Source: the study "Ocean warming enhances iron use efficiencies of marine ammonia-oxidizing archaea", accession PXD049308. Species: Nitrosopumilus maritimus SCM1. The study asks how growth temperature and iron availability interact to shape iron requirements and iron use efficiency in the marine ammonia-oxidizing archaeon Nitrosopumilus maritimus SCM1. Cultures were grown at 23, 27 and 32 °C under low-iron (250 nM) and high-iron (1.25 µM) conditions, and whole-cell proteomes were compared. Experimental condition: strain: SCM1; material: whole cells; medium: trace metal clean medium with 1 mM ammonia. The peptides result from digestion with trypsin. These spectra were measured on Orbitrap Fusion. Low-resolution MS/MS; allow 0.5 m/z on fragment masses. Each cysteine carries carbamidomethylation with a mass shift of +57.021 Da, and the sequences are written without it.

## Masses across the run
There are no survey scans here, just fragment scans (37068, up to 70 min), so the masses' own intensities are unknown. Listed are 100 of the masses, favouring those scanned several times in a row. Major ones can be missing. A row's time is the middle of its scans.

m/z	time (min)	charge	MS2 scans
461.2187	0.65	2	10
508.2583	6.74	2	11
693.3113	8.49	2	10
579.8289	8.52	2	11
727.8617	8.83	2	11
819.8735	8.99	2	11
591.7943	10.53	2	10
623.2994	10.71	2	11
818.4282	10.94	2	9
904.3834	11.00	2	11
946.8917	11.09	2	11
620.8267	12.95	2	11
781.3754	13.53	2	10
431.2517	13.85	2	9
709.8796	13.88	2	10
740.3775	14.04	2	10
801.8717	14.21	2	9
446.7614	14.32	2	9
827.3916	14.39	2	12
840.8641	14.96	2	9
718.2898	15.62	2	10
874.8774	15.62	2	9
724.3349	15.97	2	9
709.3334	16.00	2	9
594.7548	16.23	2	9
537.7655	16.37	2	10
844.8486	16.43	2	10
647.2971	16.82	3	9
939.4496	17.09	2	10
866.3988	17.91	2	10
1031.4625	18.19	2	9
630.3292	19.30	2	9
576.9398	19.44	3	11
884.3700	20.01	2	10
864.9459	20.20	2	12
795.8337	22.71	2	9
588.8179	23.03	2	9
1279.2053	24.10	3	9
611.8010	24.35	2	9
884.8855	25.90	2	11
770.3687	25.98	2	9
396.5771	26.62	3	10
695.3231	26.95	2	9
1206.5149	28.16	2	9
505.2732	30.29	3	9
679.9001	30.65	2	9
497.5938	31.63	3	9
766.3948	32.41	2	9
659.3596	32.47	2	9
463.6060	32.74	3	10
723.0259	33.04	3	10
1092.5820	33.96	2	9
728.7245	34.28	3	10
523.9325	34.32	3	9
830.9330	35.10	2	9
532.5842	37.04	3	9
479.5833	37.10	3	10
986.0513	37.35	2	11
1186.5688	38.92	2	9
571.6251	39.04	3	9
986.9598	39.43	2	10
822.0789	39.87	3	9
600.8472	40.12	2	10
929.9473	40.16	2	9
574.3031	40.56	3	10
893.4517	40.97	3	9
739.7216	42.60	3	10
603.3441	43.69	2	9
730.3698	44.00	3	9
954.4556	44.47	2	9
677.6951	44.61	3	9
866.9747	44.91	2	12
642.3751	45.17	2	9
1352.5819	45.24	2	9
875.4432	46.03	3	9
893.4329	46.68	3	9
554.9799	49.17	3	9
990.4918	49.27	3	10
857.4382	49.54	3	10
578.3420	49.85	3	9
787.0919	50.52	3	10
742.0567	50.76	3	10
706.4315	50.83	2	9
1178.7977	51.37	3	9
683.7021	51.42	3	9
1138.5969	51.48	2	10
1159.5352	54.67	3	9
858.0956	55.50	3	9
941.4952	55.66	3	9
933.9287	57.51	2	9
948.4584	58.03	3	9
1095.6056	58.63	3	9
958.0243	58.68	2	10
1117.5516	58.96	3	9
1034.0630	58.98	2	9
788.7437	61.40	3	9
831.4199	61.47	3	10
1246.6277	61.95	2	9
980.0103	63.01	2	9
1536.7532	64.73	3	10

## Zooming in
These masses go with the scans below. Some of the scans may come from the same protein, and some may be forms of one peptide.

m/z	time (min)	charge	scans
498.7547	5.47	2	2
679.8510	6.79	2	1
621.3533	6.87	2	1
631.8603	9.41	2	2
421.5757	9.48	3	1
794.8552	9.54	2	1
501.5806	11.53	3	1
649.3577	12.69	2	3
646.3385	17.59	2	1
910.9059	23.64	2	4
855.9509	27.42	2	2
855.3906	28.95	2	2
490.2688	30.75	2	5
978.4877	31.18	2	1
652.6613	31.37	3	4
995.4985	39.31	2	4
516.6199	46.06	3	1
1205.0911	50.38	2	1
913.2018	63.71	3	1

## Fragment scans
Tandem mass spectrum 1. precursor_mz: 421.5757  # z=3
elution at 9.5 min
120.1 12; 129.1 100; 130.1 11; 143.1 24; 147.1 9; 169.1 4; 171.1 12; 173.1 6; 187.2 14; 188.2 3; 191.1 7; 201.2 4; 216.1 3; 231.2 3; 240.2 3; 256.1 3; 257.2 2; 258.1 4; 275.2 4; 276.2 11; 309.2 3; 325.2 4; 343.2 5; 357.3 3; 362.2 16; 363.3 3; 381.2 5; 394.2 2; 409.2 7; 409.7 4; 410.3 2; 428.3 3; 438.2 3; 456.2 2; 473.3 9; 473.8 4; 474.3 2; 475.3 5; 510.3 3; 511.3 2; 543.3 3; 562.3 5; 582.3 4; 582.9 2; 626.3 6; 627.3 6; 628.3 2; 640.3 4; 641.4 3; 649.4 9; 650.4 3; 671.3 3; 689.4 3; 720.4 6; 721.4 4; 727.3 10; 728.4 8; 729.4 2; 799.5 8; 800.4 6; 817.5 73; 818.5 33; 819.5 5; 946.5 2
Best match: VAFKPASSISQK
Match confidence: very strong
Competing matches: none
Protein: Chorismate synthase (aroC, A9A230)
Explained peaks:
m/z 147.1: y1
m/z 275.2: y2
m/z 362.2: y3
m/z 475.3: y4
m/z 562.3: y5
m/z 649.4: y6
m/z 325.2: y6++
m/z 720.4: y7
m/z 817.5: y8
m/z 409.2: y8++
m/z 473.3: y9++
m/z 582.3: y11++
m/z 171.1: b2
m/z 543.3: b5
m/z 129.1: y1-H2O
m/z 258.1: y2-NH3
m/z 799.5: y8-H2O
m/z 428.3: b4-H2O
m/z 143.1: a2
m/z 120.1: imm(F)
m/z 363.3: y3 M+1
m/z 650.4: y6 M+1
m/z 818.5: y8 M+1

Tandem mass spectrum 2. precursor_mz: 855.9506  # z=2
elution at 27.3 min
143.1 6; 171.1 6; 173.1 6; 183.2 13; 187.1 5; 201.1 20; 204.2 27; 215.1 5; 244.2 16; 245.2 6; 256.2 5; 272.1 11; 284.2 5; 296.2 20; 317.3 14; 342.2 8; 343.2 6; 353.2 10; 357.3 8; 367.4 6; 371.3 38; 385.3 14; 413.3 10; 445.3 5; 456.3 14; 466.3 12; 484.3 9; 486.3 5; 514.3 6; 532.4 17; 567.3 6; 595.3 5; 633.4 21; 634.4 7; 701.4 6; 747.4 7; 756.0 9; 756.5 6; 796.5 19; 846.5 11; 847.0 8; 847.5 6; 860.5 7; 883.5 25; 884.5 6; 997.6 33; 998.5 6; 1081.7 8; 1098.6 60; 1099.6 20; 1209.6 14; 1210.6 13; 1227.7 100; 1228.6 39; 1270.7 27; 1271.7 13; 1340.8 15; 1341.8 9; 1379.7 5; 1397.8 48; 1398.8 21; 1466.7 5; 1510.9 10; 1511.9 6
Best match: VTLGIETNSYTSQIGK
Match confidence: very strong
Competing matches: none
Protein: Chorismate synthase (aroC, A9A230)
Explained peaks:
m/z 204.2: y2
m/z 317.3: y3
m/z 445.3: y4
m/z 532.4: y5
m/z 633.4: y6
m/z 796.5: y7
m/z 883.5: y8
m/z 997.6: y9
m/z 1098.6: y10
m/z 1227.7: y11
m/z 1340.8: y12
m/z 1397.8: y13
m/z 1510.9: y14
m/z 756.0: y14++
m/z 201.1: b2
m/z 371.3: b4
m/z 484.3: b5
m/z 187.1: y2-NH3
m/z 514.3: y5-H2O
m/z 1081.7: y10-NH3
m/z 1209.6: y11-H2O
m/z 1379.7: y13-H2O
m/z 183.2: b2-H2O
m/z 296.2: b3-H2O
m/z 353.2: b4-H2O
m/z 466.3: b5-H2O
m/z 595.3: b6-H2O
m/z 173.1: a2
m/z 456.3: a5
m/z 847.0: precursor-H2O++
m/z 634.4: y6 M+1
m/z 884.5: y8 M+1
m/z 998.5: y9 M+1
m/z 1099.6: y10 M+1
m/z 1228.6: y11 M+1
m/z 1341.8: y12 M+1
m/z 1398.8: y13 M+1
m/z 1511.9: y14 M+1

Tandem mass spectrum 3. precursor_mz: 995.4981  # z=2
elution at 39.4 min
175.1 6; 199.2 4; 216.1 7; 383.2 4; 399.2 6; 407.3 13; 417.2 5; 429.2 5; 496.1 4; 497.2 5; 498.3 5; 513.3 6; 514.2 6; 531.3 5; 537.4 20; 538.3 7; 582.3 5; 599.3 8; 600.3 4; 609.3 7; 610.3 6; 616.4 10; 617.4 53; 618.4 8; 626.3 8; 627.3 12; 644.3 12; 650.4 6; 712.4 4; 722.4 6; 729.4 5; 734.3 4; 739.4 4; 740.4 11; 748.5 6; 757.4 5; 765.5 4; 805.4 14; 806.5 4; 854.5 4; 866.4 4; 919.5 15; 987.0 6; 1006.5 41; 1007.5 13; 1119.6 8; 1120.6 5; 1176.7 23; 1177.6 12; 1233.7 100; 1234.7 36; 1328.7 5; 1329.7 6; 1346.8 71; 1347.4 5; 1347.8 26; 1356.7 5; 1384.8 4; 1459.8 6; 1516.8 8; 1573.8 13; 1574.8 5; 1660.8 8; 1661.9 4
Best match: TNNSGGILGGISNGMPITMR
Match confidence: very strong
Competing matches: none
Protein: Chorismate synthase (aroC, A9A230)
Explained peaks:
m/z 175.1: y1
m/z 407.3: y3
m/z 617.4: y5
m/z 748.5: y6
m/z 805.4: y7
m/z 919.5: y8
m/z 1006.5: y9
m/z 1119.6: y10
m/z 1176.7: y11
m/z 1233.7: y12
m/z 1346.8: y13
m/z 1459.8: y14
m/z 1516.8: y15
m/z 1573.8: y16
m/z 1660.8: y17
m/z 216.1: b2
m/z 417.2: b4
m/z 531.3: b6
m/z 644.3: b7
m/z 757.4: b8
m/z 599.3: y5-H2O
m/z 1328.7: y13-H2O
m/z 1329.7: y13-NH3
m/z 199.2: b2-NH3
m/z 399.2: b4-H2O
m/z 513.3: b6-H2O
m/z 514.2: b6-NH3
m/z 626.3: b7-H2O
m/z 627.3: b7-NH3
m/z 739.4: b8-H2O
m/z 740.4: b8-NH3
m/z 854.5: b10-NH3
m/z 1356.7: b15-NH3
m/z 616.4: a7
m/z 729.4: a8
m/z 618.4: y5 M+1
m/z 806.5: y7 M+1
m/z 1007.5: y9 M+1
m/z 1120.6: y10 M+1
m/z 1177.6: y11 M+1
m/z 1234.7: y12 M+1
m/z 1574.8: y16 M+1
m/z 1661.9: y17 M+1

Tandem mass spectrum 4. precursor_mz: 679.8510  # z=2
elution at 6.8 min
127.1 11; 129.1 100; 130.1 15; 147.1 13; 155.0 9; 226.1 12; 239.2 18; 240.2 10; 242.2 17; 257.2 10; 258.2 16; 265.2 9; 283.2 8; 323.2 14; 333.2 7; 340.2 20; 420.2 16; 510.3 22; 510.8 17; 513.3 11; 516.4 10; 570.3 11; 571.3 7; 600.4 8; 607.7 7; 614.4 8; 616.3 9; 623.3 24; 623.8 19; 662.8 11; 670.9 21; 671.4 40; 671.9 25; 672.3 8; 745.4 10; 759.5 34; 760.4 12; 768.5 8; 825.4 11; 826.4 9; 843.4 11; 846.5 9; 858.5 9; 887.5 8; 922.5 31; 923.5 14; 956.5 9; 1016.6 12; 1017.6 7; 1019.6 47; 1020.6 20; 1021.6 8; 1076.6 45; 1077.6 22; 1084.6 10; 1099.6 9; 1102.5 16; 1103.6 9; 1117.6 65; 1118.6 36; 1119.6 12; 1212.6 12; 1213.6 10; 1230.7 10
Best match: KQDELNDIQQK
Match confidence: very strong
Competing matches: none
Protein: DNA repair protein (Nmar_0577, A9A260)
Explained peaks:
m/z 147.1: y1
m/z 516.4: y4
m/z 745.4: y6
m/z 858.5: y7
m/z 1102.5: y9
m/z 1230.7: y10
m/z 257.2: b2
m/z 614.4: b5
m/z 843.4: b7
m/z 956.5: b8
m/z 1084.6: b9
m/z 1212.6: b10
m/z 129.1: y1-H2O
m/z 258.2: y2-NH3
m/z 239.2: b2-H2O
m/z 825.4: b7-H2O
m/z 670.9: precursor-H2O++
m/z 1103.6: y9 M+1
m/z 1213.6: b10 M+1

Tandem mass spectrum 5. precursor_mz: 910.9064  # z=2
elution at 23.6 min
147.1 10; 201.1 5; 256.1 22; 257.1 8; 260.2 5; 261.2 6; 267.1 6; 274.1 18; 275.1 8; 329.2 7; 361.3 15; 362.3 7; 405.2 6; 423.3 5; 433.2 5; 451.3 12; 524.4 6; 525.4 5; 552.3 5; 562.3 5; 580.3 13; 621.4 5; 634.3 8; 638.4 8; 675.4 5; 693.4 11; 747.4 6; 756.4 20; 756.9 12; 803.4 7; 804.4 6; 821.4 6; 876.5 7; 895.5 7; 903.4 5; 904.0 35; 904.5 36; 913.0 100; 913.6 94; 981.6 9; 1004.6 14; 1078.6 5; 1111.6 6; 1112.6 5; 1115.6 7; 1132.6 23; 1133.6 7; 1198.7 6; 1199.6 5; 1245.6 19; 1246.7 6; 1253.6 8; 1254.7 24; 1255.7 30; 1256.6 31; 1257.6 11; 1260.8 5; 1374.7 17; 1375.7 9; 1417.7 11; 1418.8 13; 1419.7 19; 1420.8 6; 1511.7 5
Best match: GSEMYGSENNDLYTIK
Match confidence: strong
Competing matches: none
Protein: Chorismate synthase (aroC, A9A230)
Explained peaks:
m/z 147.1: y1
m/z 260.2: y2
m/z 361.3: y3
m/z 524.4: y4
m/z 1253.6: y11
m/z 274.1: b3
m/z 405.2: b4
m/z 256.1: b3-H2O

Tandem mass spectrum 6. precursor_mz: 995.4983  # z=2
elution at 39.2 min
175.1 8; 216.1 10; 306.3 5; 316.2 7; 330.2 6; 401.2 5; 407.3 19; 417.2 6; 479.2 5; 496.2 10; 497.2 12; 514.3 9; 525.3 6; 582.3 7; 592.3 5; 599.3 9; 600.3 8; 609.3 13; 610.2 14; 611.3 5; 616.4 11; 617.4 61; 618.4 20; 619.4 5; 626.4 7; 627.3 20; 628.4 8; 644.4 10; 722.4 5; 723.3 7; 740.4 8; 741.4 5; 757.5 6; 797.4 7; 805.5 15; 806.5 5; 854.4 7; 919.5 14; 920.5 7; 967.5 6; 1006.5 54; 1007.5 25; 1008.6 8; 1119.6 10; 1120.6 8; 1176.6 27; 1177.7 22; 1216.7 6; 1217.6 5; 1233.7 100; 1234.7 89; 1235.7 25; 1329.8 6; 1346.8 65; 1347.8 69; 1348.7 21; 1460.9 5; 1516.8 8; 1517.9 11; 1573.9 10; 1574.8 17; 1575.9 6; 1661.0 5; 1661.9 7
Same precursor as scan 3 and at about the same time. The peaks in common include that scan's y9, y10, y11, y12, y13, y15, y16 and y17.
Best match: TNNSGGILGGISNGMPITMR
Match confidence: very strong
Competing matches: none
Protein: Chorismate synthase (aroC, A9A230)
Explained peaks:
m/z 175.1: y1
m/z 306.3: y2
m/z 407.3: y3
m/z 617.4: y5
m/z 805.5: y7
m/z 919.5: y8
m/z 1006.5: y9
m/z 1119.6: y10
m/z 1176.6: y11
m/z 1233.7: y12
m/z 1346.8: y13
m/z 1516.8: y15
m/z 1573.9: y16
m/z 1661.0: y17
m/z 216.1: b2
m/z 330.2: b3
m/z 417.2: b4
m/z 644.4: b7
m/z 757.5: b8
m/z 599.3: y5-H2O
m/z 1216.7: y12-NH3
m/z 1329.8: y13-NH3
m/z 514.3: b6-NH3
m/z 626.4: b7-H2O
m/z 627.3: b7-NH3
m/z 740.4: b8-NH3
m/z 797.4: b9-NH3
m/z 854.4: b10-NH3
m/z 967.5: b11-NH3
m/z 616.4: a7
m/z 618.4: y5 M+1
m/z 628.4: b7-NH3 M+1
m/z 806.5: y7 M+1
m/z 920.5: y8 M+1
m/z 1007.5: y9 M+1
m/z 1120.6: y10 M+1
m/z 1177.7: y11 M+1
m/z 1217.6: y12-NH3 M+1
m/z 1234.7: y12 M+1
m/z 1347.8: y13 M+1
m/z 1661.9: y17 M+1

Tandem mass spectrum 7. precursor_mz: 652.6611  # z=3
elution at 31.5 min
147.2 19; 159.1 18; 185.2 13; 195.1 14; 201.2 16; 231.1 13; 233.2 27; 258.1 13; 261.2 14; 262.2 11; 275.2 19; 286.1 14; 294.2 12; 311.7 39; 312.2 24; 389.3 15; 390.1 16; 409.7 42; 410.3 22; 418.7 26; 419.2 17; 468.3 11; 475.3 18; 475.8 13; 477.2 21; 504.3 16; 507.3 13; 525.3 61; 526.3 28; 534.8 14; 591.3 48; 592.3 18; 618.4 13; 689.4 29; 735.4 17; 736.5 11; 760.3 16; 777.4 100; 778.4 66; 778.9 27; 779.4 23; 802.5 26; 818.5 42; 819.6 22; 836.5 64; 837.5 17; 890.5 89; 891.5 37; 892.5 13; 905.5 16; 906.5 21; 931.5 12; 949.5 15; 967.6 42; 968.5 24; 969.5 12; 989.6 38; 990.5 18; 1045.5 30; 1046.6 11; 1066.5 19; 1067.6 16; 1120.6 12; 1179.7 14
Best match: GHTTGAPITMVIWNSDQK
Match confidence: very strong
Competing matches: none
Protein: Chorismate synthase (aroC, A9A230)
Explained peaks:
m/z 147.2: y1
m/z 275.2: y2
m/z 390.1: y3
m/z 477.2: y4
m/z 591.3: y5
m/z 777.4: y6
m/z 389.3: y6++
m/z 890.5: y7
m/z 989.6: y8
m/z 1120.6: y9
m/z 195.1: b2
m/z 525.3: b6
m/z 311.7: b7++
m/z 735.4: b8
m/z 836.5: b9
m/z 418.7: b9++
m/z 967.6: b10
m/z 1179.7: b12
m/z 905.5: b17++
m/z 760.3: y6-NH3
m/z 507.3: b6-H2O
m/z 818.5: b9-H2O
m/z 409.7: b9-H2O++
m/z 949.5: b10-H2O
m/z 475.3: b10-H2O++
m/z 159.1: imm(W)
m/z 526.3: b6 M+1
m/z 592.3: y5 M+1
m/z 819.6: b9-H2O M+1
m/z 837.5: b9 M+1
m/z 891.5: y7 M+1
m/z 968.5: b10 M+1
m/z 990.5: y8 M+1

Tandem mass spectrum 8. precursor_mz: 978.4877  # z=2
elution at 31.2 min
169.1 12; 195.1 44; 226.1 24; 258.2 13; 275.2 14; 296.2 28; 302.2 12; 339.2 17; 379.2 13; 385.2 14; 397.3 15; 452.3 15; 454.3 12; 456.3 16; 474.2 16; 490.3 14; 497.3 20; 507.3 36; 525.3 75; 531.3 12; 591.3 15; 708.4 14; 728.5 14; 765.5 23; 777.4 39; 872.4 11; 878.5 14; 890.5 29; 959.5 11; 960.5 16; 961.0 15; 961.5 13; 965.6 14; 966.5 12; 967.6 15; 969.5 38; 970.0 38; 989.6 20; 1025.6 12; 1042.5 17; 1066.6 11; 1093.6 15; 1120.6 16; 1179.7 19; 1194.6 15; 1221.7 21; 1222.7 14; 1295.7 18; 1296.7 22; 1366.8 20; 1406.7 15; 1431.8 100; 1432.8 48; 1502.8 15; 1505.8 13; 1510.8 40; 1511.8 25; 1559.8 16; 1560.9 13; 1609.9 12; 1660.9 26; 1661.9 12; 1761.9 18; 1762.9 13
The same neutral mass as scan 7, in a different charge state and at about the same time. Recurring here: that scan's b10, b12, y2, y5, y6, y7, y8 and y9.
Best match: GHTTGAPITMVIWNSDQK
Match confidence: very strong
Competing matches: none
Protein: Chorismate synthase (aroC, A9A230)
Explained peaks:
m/z 275.2: y2
m/z 591.3: y5
m/z 777.4: y6
m/z 890.5: y7
m/z 989.6: y8
m/z 1120.6: y9
m/z 1221.7: y10
m/z 1431.8: y12
m/z 1502.8: y13
m/z 1559.8: y14
m/z 1660.9: y15
m/z 1761.9: y16
m/z 195.1: b2
m/z 296.2: b3
m/z 397.3: b4
m/z 454.3: b5
m/z 525.3: b6
m/z 967.6: b10
m/z 1066.6: b11
m/z 1179.7: b12
m/z 258.2: y2-NH3
m/z 379.2: b4-H2O
m/z 507.3: b6-H2O
m/z 497.3: a6
m/z 872.4: y7-H2O or y16-H2O++
m/z 969.5: precursor-H2O++
m/z 1222.7: y10 M+1
m/z 1432.8: y12 M+1
m/z 1560.9: y14 M+1
m/z 1661.9: y15 M+1
m/z 1762.9: y16 M+1

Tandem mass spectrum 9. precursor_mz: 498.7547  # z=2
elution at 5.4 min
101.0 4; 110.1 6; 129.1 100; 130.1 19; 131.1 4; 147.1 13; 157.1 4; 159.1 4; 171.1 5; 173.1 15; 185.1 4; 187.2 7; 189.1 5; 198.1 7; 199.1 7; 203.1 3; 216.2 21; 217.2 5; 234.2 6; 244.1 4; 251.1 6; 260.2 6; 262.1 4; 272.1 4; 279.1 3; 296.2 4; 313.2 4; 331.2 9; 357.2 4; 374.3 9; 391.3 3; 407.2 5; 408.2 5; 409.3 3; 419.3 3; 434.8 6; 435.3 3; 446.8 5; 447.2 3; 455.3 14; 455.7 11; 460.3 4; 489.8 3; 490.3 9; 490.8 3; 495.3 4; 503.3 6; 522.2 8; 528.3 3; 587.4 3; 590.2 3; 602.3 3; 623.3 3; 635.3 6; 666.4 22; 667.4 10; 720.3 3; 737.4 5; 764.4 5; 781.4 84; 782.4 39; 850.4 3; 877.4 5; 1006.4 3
Best match: SKDYENLK
Match confidence: very strong
Competing matches: none
Protein: Chorismate synthase (aroC, A9A230)
Explained peaks:
m/z 147.1: y1
m/z 260.2: y2
m/z 374.3: y3
m/z 503.3: y4
m/z 666.4: y5
m/z 781.4: y6
m/z 391.3: y6++
m/z 455.3: y7++
m/z 216.2: b2
m/z 331.2: b3
m/z 623.3: b5
m/z 737.4: b6
m/z 850.4: b7
m/z 129.1: y1-H2O
m/z 357.2: y3-NH3
m/z 764.4: y6-NH3
m/z 198.1: b2-H2O
m/z 199.1: b2-NH3
m/z 313.2: b3-H2O
m/z 720.3: b6-NH3
m/z 489.8: precursor-H2O++
m/z 667.4: y5 M+1
m/z 782.4: y6 M+1

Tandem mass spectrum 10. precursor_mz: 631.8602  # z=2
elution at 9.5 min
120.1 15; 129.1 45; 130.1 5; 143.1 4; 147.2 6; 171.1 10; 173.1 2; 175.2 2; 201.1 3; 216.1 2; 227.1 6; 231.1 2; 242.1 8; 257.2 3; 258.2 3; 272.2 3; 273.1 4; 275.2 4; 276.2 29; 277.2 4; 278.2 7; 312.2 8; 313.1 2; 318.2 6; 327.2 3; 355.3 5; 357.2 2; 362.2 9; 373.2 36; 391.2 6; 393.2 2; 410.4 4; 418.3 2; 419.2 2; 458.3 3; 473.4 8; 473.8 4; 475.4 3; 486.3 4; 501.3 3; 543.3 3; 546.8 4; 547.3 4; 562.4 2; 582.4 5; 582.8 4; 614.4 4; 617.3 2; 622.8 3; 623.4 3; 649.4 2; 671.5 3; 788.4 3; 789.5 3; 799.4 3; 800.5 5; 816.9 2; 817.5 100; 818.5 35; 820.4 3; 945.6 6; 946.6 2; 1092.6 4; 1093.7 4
The same neutral mass as scan 1, in a different charge state and at about the same time. Shared peaks include scan 1's y2, y3, y4, y5, y6, y8, y9++ and y11++.
Best match: VAFKPASSISQK
Match confidence: very strong
Competing matches: none
Protein: Chorismate synthase (aroC, A9A230)
Explained peaks:
m/z 147.2: y1
m/z 275.2: y2
m/z 362.2: y3
m/z 475.4: y4
m/z 562.4: y5
m/z 649.4: y6
m/z 817.5: y8
m/z 945.6: y9
m/z 473.4: y9++
m/z 1092.6: y10
m/z 546.8: y10++
m/z 582.4: y11++
m/z 171.1: b2
m/z 318.2: b3
m/z 543.3: b5
m/z 614.4: b6
m/z 788.4: b8
m/z 129.1: y1-H2O
m/z 257.2: y2-H2O
m/z 258.2: y2-NH3
m/z 458.3: y4-NH3
m/z 799.4: y8-H2O
m/z 800.5: y8-NH3
m/z 143.1: a2
m/z 418.3: a4
m/z 120.1: imm(F)
m/z 818.5: y8 M+1
m/z 946.6: y9 M+1
m/z 1093.7: y10 M+1

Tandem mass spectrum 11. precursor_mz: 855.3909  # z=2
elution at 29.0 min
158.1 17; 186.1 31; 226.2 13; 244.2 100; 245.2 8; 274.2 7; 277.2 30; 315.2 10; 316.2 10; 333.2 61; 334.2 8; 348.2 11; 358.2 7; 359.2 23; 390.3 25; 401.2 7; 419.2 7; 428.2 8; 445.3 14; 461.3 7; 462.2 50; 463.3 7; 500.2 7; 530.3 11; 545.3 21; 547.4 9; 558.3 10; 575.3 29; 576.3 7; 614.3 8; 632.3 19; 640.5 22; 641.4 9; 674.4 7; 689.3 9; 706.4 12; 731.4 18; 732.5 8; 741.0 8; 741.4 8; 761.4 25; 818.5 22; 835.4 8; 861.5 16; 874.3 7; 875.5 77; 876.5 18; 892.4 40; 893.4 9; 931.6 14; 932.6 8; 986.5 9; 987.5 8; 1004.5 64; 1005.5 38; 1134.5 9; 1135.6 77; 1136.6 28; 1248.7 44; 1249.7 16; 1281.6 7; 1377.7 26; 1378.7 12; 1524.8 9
Best match: NAFELMEGSGESVDPK
Match confidence: very strong
Competing matches: none
Protein: Alpha/beta hydrolase fold (Nmar_0994, A9A3F8)
Explained peaks:
m/z 244.2: y2
m/z 359.2: y3
m/z 545.3: y5
m/z 674.4: y6
m/z 731.4: y7
m/z 818.5: y8
m/z 875.5: y9
m/z 1004.5: y10
m/z 1135.6: y11
m/z 1248.7: y12
m/z 1377.7: y13
m/z 1524.8: y14
m/z 186.1: b2
m/z 333.2: b3
m/z 462.2: b4
m/z 575.3: b5
m/z 706.4: b6
m/z 835.4: b7
m/z 892.4: b8
m/z 226.2: y2-H2O
m/z 986.5: y10-H2O
m/z 315.2: b3-H2O
m/z 445.3: b4-NH3
m/z 558.3: b5-NH3
m/z 689.3: b6-NH3
m/z 874.3: b8-H2O
m/z 158.1: a2
m/z 547.4: a5
m/z 463.3: b4 M+1
m/z 576.3: b5 M+1
m/z 732.5: y7 M+1
m/z 876.5: y9 M+1
m/z 893.4: b8 M+1
m/z 1005.5: y10 M+1
m/z 1136.6: y11 M+1
m/z 1249.7: y12 M+1
m/z 1378.7: y13 M+1

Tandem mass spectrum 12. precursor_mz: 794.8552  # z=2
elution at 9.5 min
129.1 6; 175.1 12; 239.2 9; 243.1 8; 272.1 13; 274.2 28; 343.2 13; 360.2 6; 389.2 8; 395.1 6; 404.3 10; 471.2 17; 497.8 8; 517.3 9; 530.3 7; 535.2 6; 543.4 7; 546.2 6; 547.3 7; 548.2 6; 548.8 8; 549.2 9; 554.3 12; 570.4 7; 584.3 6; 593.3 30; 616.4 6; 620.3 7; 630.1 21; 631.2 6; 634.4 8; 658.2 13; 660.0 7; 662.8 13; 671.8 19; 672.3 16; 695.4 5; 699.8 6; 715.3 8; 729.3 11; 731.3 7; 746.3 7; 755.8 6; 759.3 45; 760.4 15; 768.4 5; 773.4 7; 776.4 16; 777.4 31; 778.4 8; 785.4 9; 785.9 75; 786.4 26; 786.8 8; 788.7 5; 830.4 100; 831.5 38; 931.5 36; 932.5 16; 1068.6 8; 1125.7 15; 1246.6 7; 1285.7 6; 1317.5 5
Best match: MDGCGHTPYVQAPR
Match confidence: very strong
Competing matches: none
Protein: Alpha/beta hydrolase fold (Nmar_0994, A9A3F8)
Explained peaks:
m/z 175.1: y1
m/z 272.1: y2
m/z 343.2: y3
m/z 471.2: y4
m/z 570.4: y5
m/z 830.4: y7
m/z 931.5: y8
m/z 1068.6: y9
m/z 1125.7: y10
m/z 1285.7: y11
m/z 671.8: y12++
m/z 729.3: y13++
m/z 658.2: b6
m/z 759.3: b7
m/z 1246.6: b11
m/z 1317.5: b12
m/z 554.3: y10-H2O++
m/z 634.4: y11-H2O++
m/z 662.8: y12-H2O++
m/z 630.1: a6
m/z 731.3: a7
m/z 785.9: precursor-H2O++
m/z 760.4: b7 M+1
m/z 831.5: y7 M+1
m/z 932.5: y8 M+1

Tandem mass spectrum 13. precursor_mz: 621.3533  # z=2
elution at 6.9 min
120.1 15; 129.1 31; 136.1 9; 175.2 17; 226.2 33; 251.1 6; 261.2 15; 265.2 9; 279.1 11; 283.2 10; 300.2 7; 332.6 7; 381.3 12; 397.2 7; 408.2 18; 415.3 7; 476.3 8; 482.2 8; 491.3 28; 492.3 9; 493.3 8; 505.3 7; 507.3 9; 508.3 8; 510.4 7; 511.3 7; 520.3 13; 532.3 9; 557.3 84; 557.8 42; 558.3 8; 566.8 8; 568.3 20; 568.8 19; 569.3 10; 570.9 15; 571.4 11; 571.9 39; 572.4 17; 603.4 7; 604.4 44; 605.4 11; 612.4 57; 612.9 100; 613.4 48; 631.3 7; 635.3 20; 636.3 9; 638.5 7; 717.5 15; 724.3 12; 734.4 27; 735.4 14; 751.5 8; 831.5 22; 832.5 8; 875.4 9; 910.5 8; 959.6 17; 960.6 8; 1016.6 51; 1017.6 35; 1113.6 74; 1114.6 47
Best match: KPGQNLISTQR
Match confidence: very strong
Competing matches: none
Protein: Chorismate synthase (aroC, A9A230)
Explained peaks:
m/z 175.2: y1
m/z 491.3: y4
m/z 604.4: y5
m/z 717.5: y6
m/z 831.5: y7
m/z 959.6: y8
m/z 1016.6: y9
m/z 1113.6: y10
m/z 557.3: y10++
m/z 226.2: b2
m/z 283.2: b3
m/z 638.5: b6
m/z 751.5: b7
m/z 265.2: b3-H2O
m/z 507.3: b5-H2O
m/z 734.4: b7-NH3
m/z 612.4: precursor-H2O++
m/z 492.3: y4 M+1
m/z 605.4: y5 M+1
m/z 735.4: b7-NH3 M+1
m/z 832.5: y7 M+1
m/z 960.6: y8 M+1
m/z 1017.6: y9 M+1
m/z 1114.6: y10 M+1

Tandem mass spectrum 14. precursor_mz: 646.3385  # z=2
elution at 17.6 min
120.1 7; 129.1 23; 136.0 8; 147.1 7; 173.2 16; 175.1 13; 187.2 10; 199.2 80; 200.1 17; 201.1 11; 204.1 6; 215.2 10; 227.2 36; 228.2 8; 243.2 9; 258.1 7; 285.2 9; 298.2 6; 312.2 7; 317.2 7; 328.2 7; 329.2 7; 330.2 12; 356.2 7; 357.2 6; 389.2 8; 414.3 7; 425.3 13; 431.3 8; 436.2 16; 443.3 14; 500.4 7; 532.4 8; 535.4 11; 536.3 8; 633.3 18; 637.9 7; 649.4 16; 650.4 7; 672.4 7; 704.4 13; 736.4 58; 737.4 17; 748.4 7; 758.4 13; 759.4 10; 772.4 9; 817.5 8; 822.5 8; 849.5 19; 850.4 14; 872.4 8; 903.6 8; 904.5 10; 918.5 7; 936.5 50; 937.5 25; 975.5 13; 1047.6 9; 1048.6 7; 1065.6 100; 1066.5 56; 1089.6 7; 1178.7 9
Best match: IIESLSNVCTR
Match confidence: very strong
Competing matches: none
Protein: Transcription regulator TrmB N-terminal domain-containing protein (Nmar_0876, A9A1D7)
Explained peaks:
m/z 175.1: y1
m/z 436.2: y3
m/z 535.4: y4
m/z 649.4: y5
m/z 736.4: y6
m/z 849.5: y7
m/z 936.5: y8
m/z 1065.6: y9
m/z 1178.7: y10
m/z 227.2: b2
m/z 356.2: b3
m/z 443.3: b4
m/z 258.1: y2-H2O
m/z 918.5: y8-H2O
m/z 1047.6: y9-H2O
m/z 425.3: b4-H2O
m/z 199.2: a2
m/z 328.2: a3
m/z 1089.6: a10
m/z 650.4: y5 M+1
m/z 737.4: y6 M+1
m/z 937.5: y8 M+1
m/z 1066.5: y9 M+1

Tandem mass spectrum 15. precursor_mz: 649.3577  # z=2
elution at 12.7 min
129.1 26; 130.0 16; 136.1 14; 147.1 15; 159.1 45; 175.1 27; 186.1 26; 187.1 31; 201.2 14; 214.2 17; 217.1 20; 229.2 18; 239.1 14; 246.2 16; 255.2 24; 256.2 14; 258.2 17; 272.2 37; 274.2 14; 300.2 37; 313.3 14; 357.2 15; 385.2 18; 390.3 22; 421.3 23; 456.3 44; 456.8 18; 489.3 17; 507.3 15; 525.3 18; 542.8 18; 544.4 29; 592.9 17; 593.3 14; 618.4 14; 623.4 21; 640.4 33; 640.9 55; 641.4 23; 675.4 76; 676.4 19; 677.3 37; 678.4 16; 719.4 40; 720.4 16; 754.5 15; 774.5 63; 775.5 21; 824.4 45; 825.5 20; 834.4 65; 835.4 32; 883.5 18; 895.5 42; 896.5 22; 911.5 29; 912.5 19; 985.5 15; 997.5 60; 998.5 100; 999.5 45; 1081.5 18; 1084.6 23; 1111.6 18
Best match: LTATHVMGGAIAR
Match confidence: very strong
Competing matches: none
Protein: Chorismate synthase (aroC, A9A230)
Explained peaks:
m/z 175.1: y1
m/z 246.2: y2
m/z 544.4: y6
m/z 675.4: y7
m/z 774.5: y8
m/z 911.5: y9
m/z 456.3: y9++
m/z 592.9: y12++
m/z 623.4: b6
m/z 754.5: b7
m/z 229.2: y2-NH3
m/z 187.1: a2
m/z 258.2: a3
m/z 507.3: y10++ or b5-NH3
m/z 640.4: precursor-H2O++
m/z 676.4: y7 M+1
m/z 775.5: y8 M+1
m/z 912.5: y9 M+1

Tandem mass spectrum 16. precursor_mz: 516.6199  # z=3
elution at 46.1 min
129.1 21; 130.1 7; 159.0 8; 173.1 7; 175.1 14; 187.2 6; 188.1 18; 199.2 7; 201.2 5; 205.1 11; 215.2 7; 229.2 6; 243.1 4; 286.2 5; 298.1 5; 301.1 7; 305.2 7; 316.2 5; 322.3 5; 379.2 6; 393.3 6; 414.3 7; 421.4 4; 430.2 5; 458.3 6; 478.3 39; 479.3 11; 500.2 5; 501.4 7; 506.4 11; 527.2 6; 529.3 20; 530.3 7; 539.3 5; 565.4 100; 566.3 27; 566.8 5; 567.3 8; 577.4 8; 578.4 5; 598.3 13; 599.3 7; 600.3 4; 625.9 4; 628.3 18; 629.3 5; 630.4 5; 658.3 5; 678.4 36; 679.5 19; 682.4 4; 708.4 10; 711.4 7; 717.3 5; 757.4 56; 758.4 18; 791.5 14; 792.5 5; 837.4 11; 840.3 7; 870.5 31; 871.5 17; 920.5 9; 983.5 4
Best match: KEGDVVEIISGVFR
Match confidence: very strong
Competing matches: none
Protein: Chorismate synthase (aroC, A9A230)
Explained peaks:
m/z 175.1: y1
m/z 322.3: y2
m/z 421.4: y3
m/z 478.3: y4
m/z 565.4: y5
m/z 678.4: y6
m/z 791.5: y7
m/z 920.5: y8
m/z 430.2: b4
m/z 529.3: b5
m/z 628.3: b6
m/z 757.4: b7
m/z 379.2: b7++
m/z 870.5: b8
m/z 983.5: b9
m/z 305.2: y2-NH3
m/z 298.1: b3-NH3
m/z 479.3: y4 M+1
m/z 530.3: b5 M+1
m/z 566.3: y5 M+1
m/z 629.3: b6 M+1
m/z 679.5: y6 M+1
m/z 758.4: b7 M+1
m/z 792.5: y7 M+1
m/z 871.5: b8 M+1

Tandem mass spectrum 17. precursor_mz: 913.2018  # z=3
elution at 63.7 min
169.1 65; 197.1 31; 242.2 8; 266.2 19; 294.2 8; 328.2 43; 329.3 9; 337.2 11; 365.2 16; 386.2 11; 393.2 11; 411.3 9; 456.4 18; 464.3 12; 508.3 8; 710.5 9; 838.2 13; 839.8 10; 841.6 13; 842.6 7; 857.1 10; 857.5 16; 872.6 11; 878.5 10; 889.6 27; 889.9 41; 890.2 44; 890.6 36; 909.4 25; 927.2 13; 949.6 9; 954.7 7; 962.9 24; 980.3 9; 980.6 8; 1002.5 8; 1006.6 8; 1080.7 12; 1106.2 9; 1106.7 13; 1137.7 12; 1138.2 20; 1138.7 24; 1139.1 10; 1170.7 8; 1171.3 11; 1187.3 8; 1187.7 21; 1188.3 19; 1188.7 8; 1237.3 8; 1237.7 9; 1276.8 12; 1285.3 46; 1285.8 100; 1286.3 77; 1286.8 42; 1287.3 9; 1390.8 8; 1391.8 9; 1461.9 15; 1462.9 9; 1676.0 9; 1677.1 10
Best match: APPVVDSLVALTIADHALISGQIKPVL
Match confidence: very strong
Competing matches: none
Protein: Chorismate synthase (aroC, A9A230)
Explained peaks:
m/z 328.2: y3
m/z 456.4: y4
m/z 841.6: y8
m/z 954.7: y9
m/z 1138.7: y11
m/z 1390.8: y13
m/z 1461.9: y14
m/z 1676.0: y16
m/z 980.3: y19++
m/z 1137.7: y22++
m/z 1187.3: y23++
m/z 1285.3: y25++
m/z 857.5: y25+++
m/z 889.9: y26+++
m/z 169.1: b2
m/z 266.2: b3
m/z 365.2: b4
m/z 464.3: b5
m/z 878.5: b9
m/z 1276.8: b13
m/z 337.2: a4
m/z 842.6: y8 M+1
m/z 1677.1: y16 M+1

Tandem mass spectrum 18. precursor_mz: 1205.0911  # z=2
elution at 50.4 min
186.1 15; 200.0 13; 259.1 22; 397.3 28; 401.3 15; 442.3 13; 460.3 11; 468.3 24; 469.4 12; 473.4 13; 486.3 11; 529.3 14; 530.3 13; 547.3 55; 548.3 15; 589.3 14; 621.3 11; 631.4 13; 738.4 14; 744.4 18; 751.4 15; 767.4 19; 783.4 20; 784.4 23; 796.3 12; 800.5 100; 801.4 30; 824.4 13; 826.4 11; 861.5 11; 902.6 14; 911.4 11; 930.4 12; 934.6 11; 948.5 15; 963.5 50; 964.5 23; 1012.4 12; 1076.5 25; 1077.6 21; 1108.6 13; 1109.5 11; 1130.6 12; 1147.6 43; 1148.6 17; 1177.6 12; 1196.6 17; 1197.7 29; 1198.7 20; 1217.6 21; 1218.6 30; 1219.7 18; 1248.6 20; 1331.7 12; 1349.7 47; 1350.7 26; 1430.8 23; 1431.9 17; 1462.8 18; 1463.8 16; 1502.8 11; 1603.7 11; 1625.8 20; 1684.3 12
Best match: QSTPALDAYIMAALYPNEQNAK
Match confidence: strong
Competing matches: none
Protein: Alpha/beta hydrolase fold (Nmar_0994, A9A3F8)
Explained peaks:
m/z 460.3: y4
m/z 589.3: y5
m/z 800.5: y7
m/z 963.5: y8
m/z 1076.5: y9
m/z 1147.6: y10
m/z 1218.6: y11
m/z 1349.7: y12
m/z 1462.8: y13
m/z 1625.8: y14
m/z 784.4: b8
m/z 442.3: y4-H2O
m/z 783.4: y7-NH3
m/z 1130.6: y10-NH3
m/z 1331.7: y12-H2O
m/z 397.3: b4-NH3
m/z 468.3: b5-NH3
m/z 767.4: b8-NH3
m/z 930.4: b9-NH3
m/z 801.4: y7 M+1
m/z 964.5: y8 M+1
m/z 1077.6: y9 M+1
m/z 1148.6: y10 M+1
m/z 1219.7: y11 M+1
m/z 1350.7: y12 M+1
m/z 1463.8: y13 M+1

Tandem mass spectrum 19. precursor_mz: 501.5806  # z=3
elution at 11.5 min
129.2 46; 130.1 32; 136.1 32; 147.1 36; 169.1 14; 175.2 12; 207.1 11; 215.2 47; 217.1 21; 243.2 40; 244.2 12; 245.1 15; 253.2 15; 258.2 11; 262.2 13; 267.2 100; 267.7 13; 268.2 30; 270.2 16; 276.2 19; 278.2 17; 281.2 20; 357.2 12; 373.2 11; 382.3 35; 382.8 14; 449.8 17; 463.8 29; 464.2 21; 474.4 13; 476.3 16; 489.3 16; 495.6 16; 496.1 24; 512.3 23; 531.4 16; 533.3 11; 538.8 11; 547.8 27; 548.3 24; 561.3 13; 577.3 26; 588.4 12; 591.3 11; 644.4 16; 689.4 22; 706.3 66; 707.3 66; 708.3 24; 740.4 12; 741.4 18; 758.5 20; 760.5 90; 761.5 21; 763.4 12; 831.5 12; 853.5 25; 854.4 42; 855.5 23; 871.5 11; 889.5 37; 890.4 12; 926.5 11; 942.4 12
Best match: LRPGHSDYPAMMK
Match confidence: very strong
Competing matches: none
Protein: Chorismate synthase (aroC, A9A230)
Explained peaks:
m/z 147.1: y1
m/z 278.2: y2
m/z 577.3: y5
m/z 740.4: y6
m/z 942.4: y8
m/z 270.2: b2
m/z 561.3: b5
m/z 281.2: b5++
m/z 763.4: b7
m/z 382.3: b7++
m/z 926.5: b8
m/z 463.8: b8++
m/z 512.3: b9++
m/z 547.8: b10++
m/z 129.2: y1-H2O
m/z 253.2: b2-NH3
m/z 136.1: imm(Y)

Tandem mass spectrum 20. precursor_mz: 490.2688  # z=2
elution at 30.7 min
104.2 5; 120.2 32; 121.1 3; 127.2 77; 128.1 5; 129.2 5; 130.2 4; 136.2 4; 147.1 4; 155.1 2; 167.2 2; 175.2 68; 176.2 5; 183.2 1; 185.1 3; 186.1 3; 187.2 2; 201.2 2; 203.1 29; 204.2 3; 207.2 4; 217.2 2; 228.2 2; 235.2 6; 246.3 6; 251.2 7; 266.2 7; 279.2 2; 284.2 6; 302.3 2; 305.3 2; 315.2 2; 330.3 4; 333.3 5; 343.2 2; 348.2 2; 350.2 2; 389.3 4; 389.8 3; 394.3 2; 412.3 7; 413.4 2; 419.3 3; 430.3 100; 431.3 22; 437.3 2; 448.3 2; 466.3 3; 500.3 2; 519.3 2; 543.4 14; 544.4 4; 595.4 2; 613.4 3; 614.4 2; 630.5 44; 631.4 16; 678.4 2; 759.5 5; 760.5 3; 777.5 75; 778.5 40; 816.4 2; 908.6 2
Best match: AMFSIPSVK
Match confidence: very strong
Competing matches: none
Protein: Chorismate synthase (aroC, A9A230)
Explained peaks:
m/z 147.1: y1
m/z 246.3: y2
m/z 333.3: y3
m/z 430.3: y4
m/z 543.4: y5
m/z 630.5: y6
m/z 777.5: y7
m/z 389.3: y7++
m/z 203.1: b2
m/z 350.2: b3
m/z 437.3: b4
m/z 129.2: y1-H2O
m/z 315.2: y3-H2O
m/z 412.3: y4-H2O
m/z 613.4: y6-NH3
m/z 759.5: y7-H2O
m/z 185.1: b2-H2O
m/z 419.3: b4-H2O
m/z 175.2: a2
m/z 104.2: imm(M)
m/z 120.2: imm(F)
m/z 431.3: y4 M+1
m/z 544.4: y5 M+1
m/z 631.4: y6 M+1
m/z 778.5: y7 M+1

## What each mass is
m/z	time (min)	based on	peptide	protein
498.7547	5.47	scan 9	SKDYENLK	aroC
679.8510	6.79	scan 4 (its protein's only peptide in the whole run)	KQDELNDIQQK	DNA repair protein (A9A260) (rests on one peptide)
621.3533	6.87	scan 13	KPGQNLISTQR	aroC
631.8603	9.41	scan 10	VAFKPASSISQK	aroC
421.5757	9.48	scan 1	VAFKPASSISQK	aroC
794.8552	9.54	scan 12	MDGCGHTPYVQAPR	Alpha/beta hydrolase fold (A9A3F8)
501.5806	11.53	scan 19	LRPGHSDYPAMMK	aroC
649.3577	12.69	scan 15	LTATHVMGGAIAR	aroC
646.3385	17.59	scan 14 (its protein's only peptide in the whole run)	IIESLSNVCTR	Transcription regulator TrmB N-terminal domain-containing protein (A9A1D7) (rests on one peptide)
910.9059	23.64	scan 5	GSEMYGSENNDLYTIK	aroC
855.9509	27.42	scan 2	VTLGIETNSYTSQIGK	aroC
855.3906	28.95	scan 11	NAFELMEGSGESVDPK	Alpha/beta hydrolase fold (A9A3F8)
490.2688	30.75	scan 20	AMFSIPSVK	aroC
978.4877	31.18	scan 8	GHTTGAPITMVIWNSDQK	aroC
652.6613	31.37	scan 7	GHTTGAPITMVIWNSDQK	aroC
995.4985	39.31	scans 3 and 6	TNNSGGILGGISNGMPITMR	aroC
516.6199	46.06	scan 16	KEGDVVEIISGVFR	aroC
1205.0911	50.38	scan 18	QSTPALDAYIMAALYPNEQNAK	Alpha/beta hydrolase fold (A9A3F8)
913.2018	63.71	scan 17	APPVVDSLVALTIADHALISGQIKPVL	aroC

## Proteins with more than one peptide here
- Scans 1, 2, 3, 5, 6, 7, 8, 9, 10, 13, 15, 16, 17, 19 and 20: 12 peptides of Chorismate synthase (aroC, A9A230). These scans cover residues 50-100, 103-115, 132-144, 149-164, 239-247, 257-272, 280-311 and 339-365 of its 365 residues.
- Scans 11, 12 and 18: 3 peptides of Alpha/beta hydrolase fold (Nmar_0994, A9A3F8). These scans cover residues 145-182 and 255-268 of its 281 residues.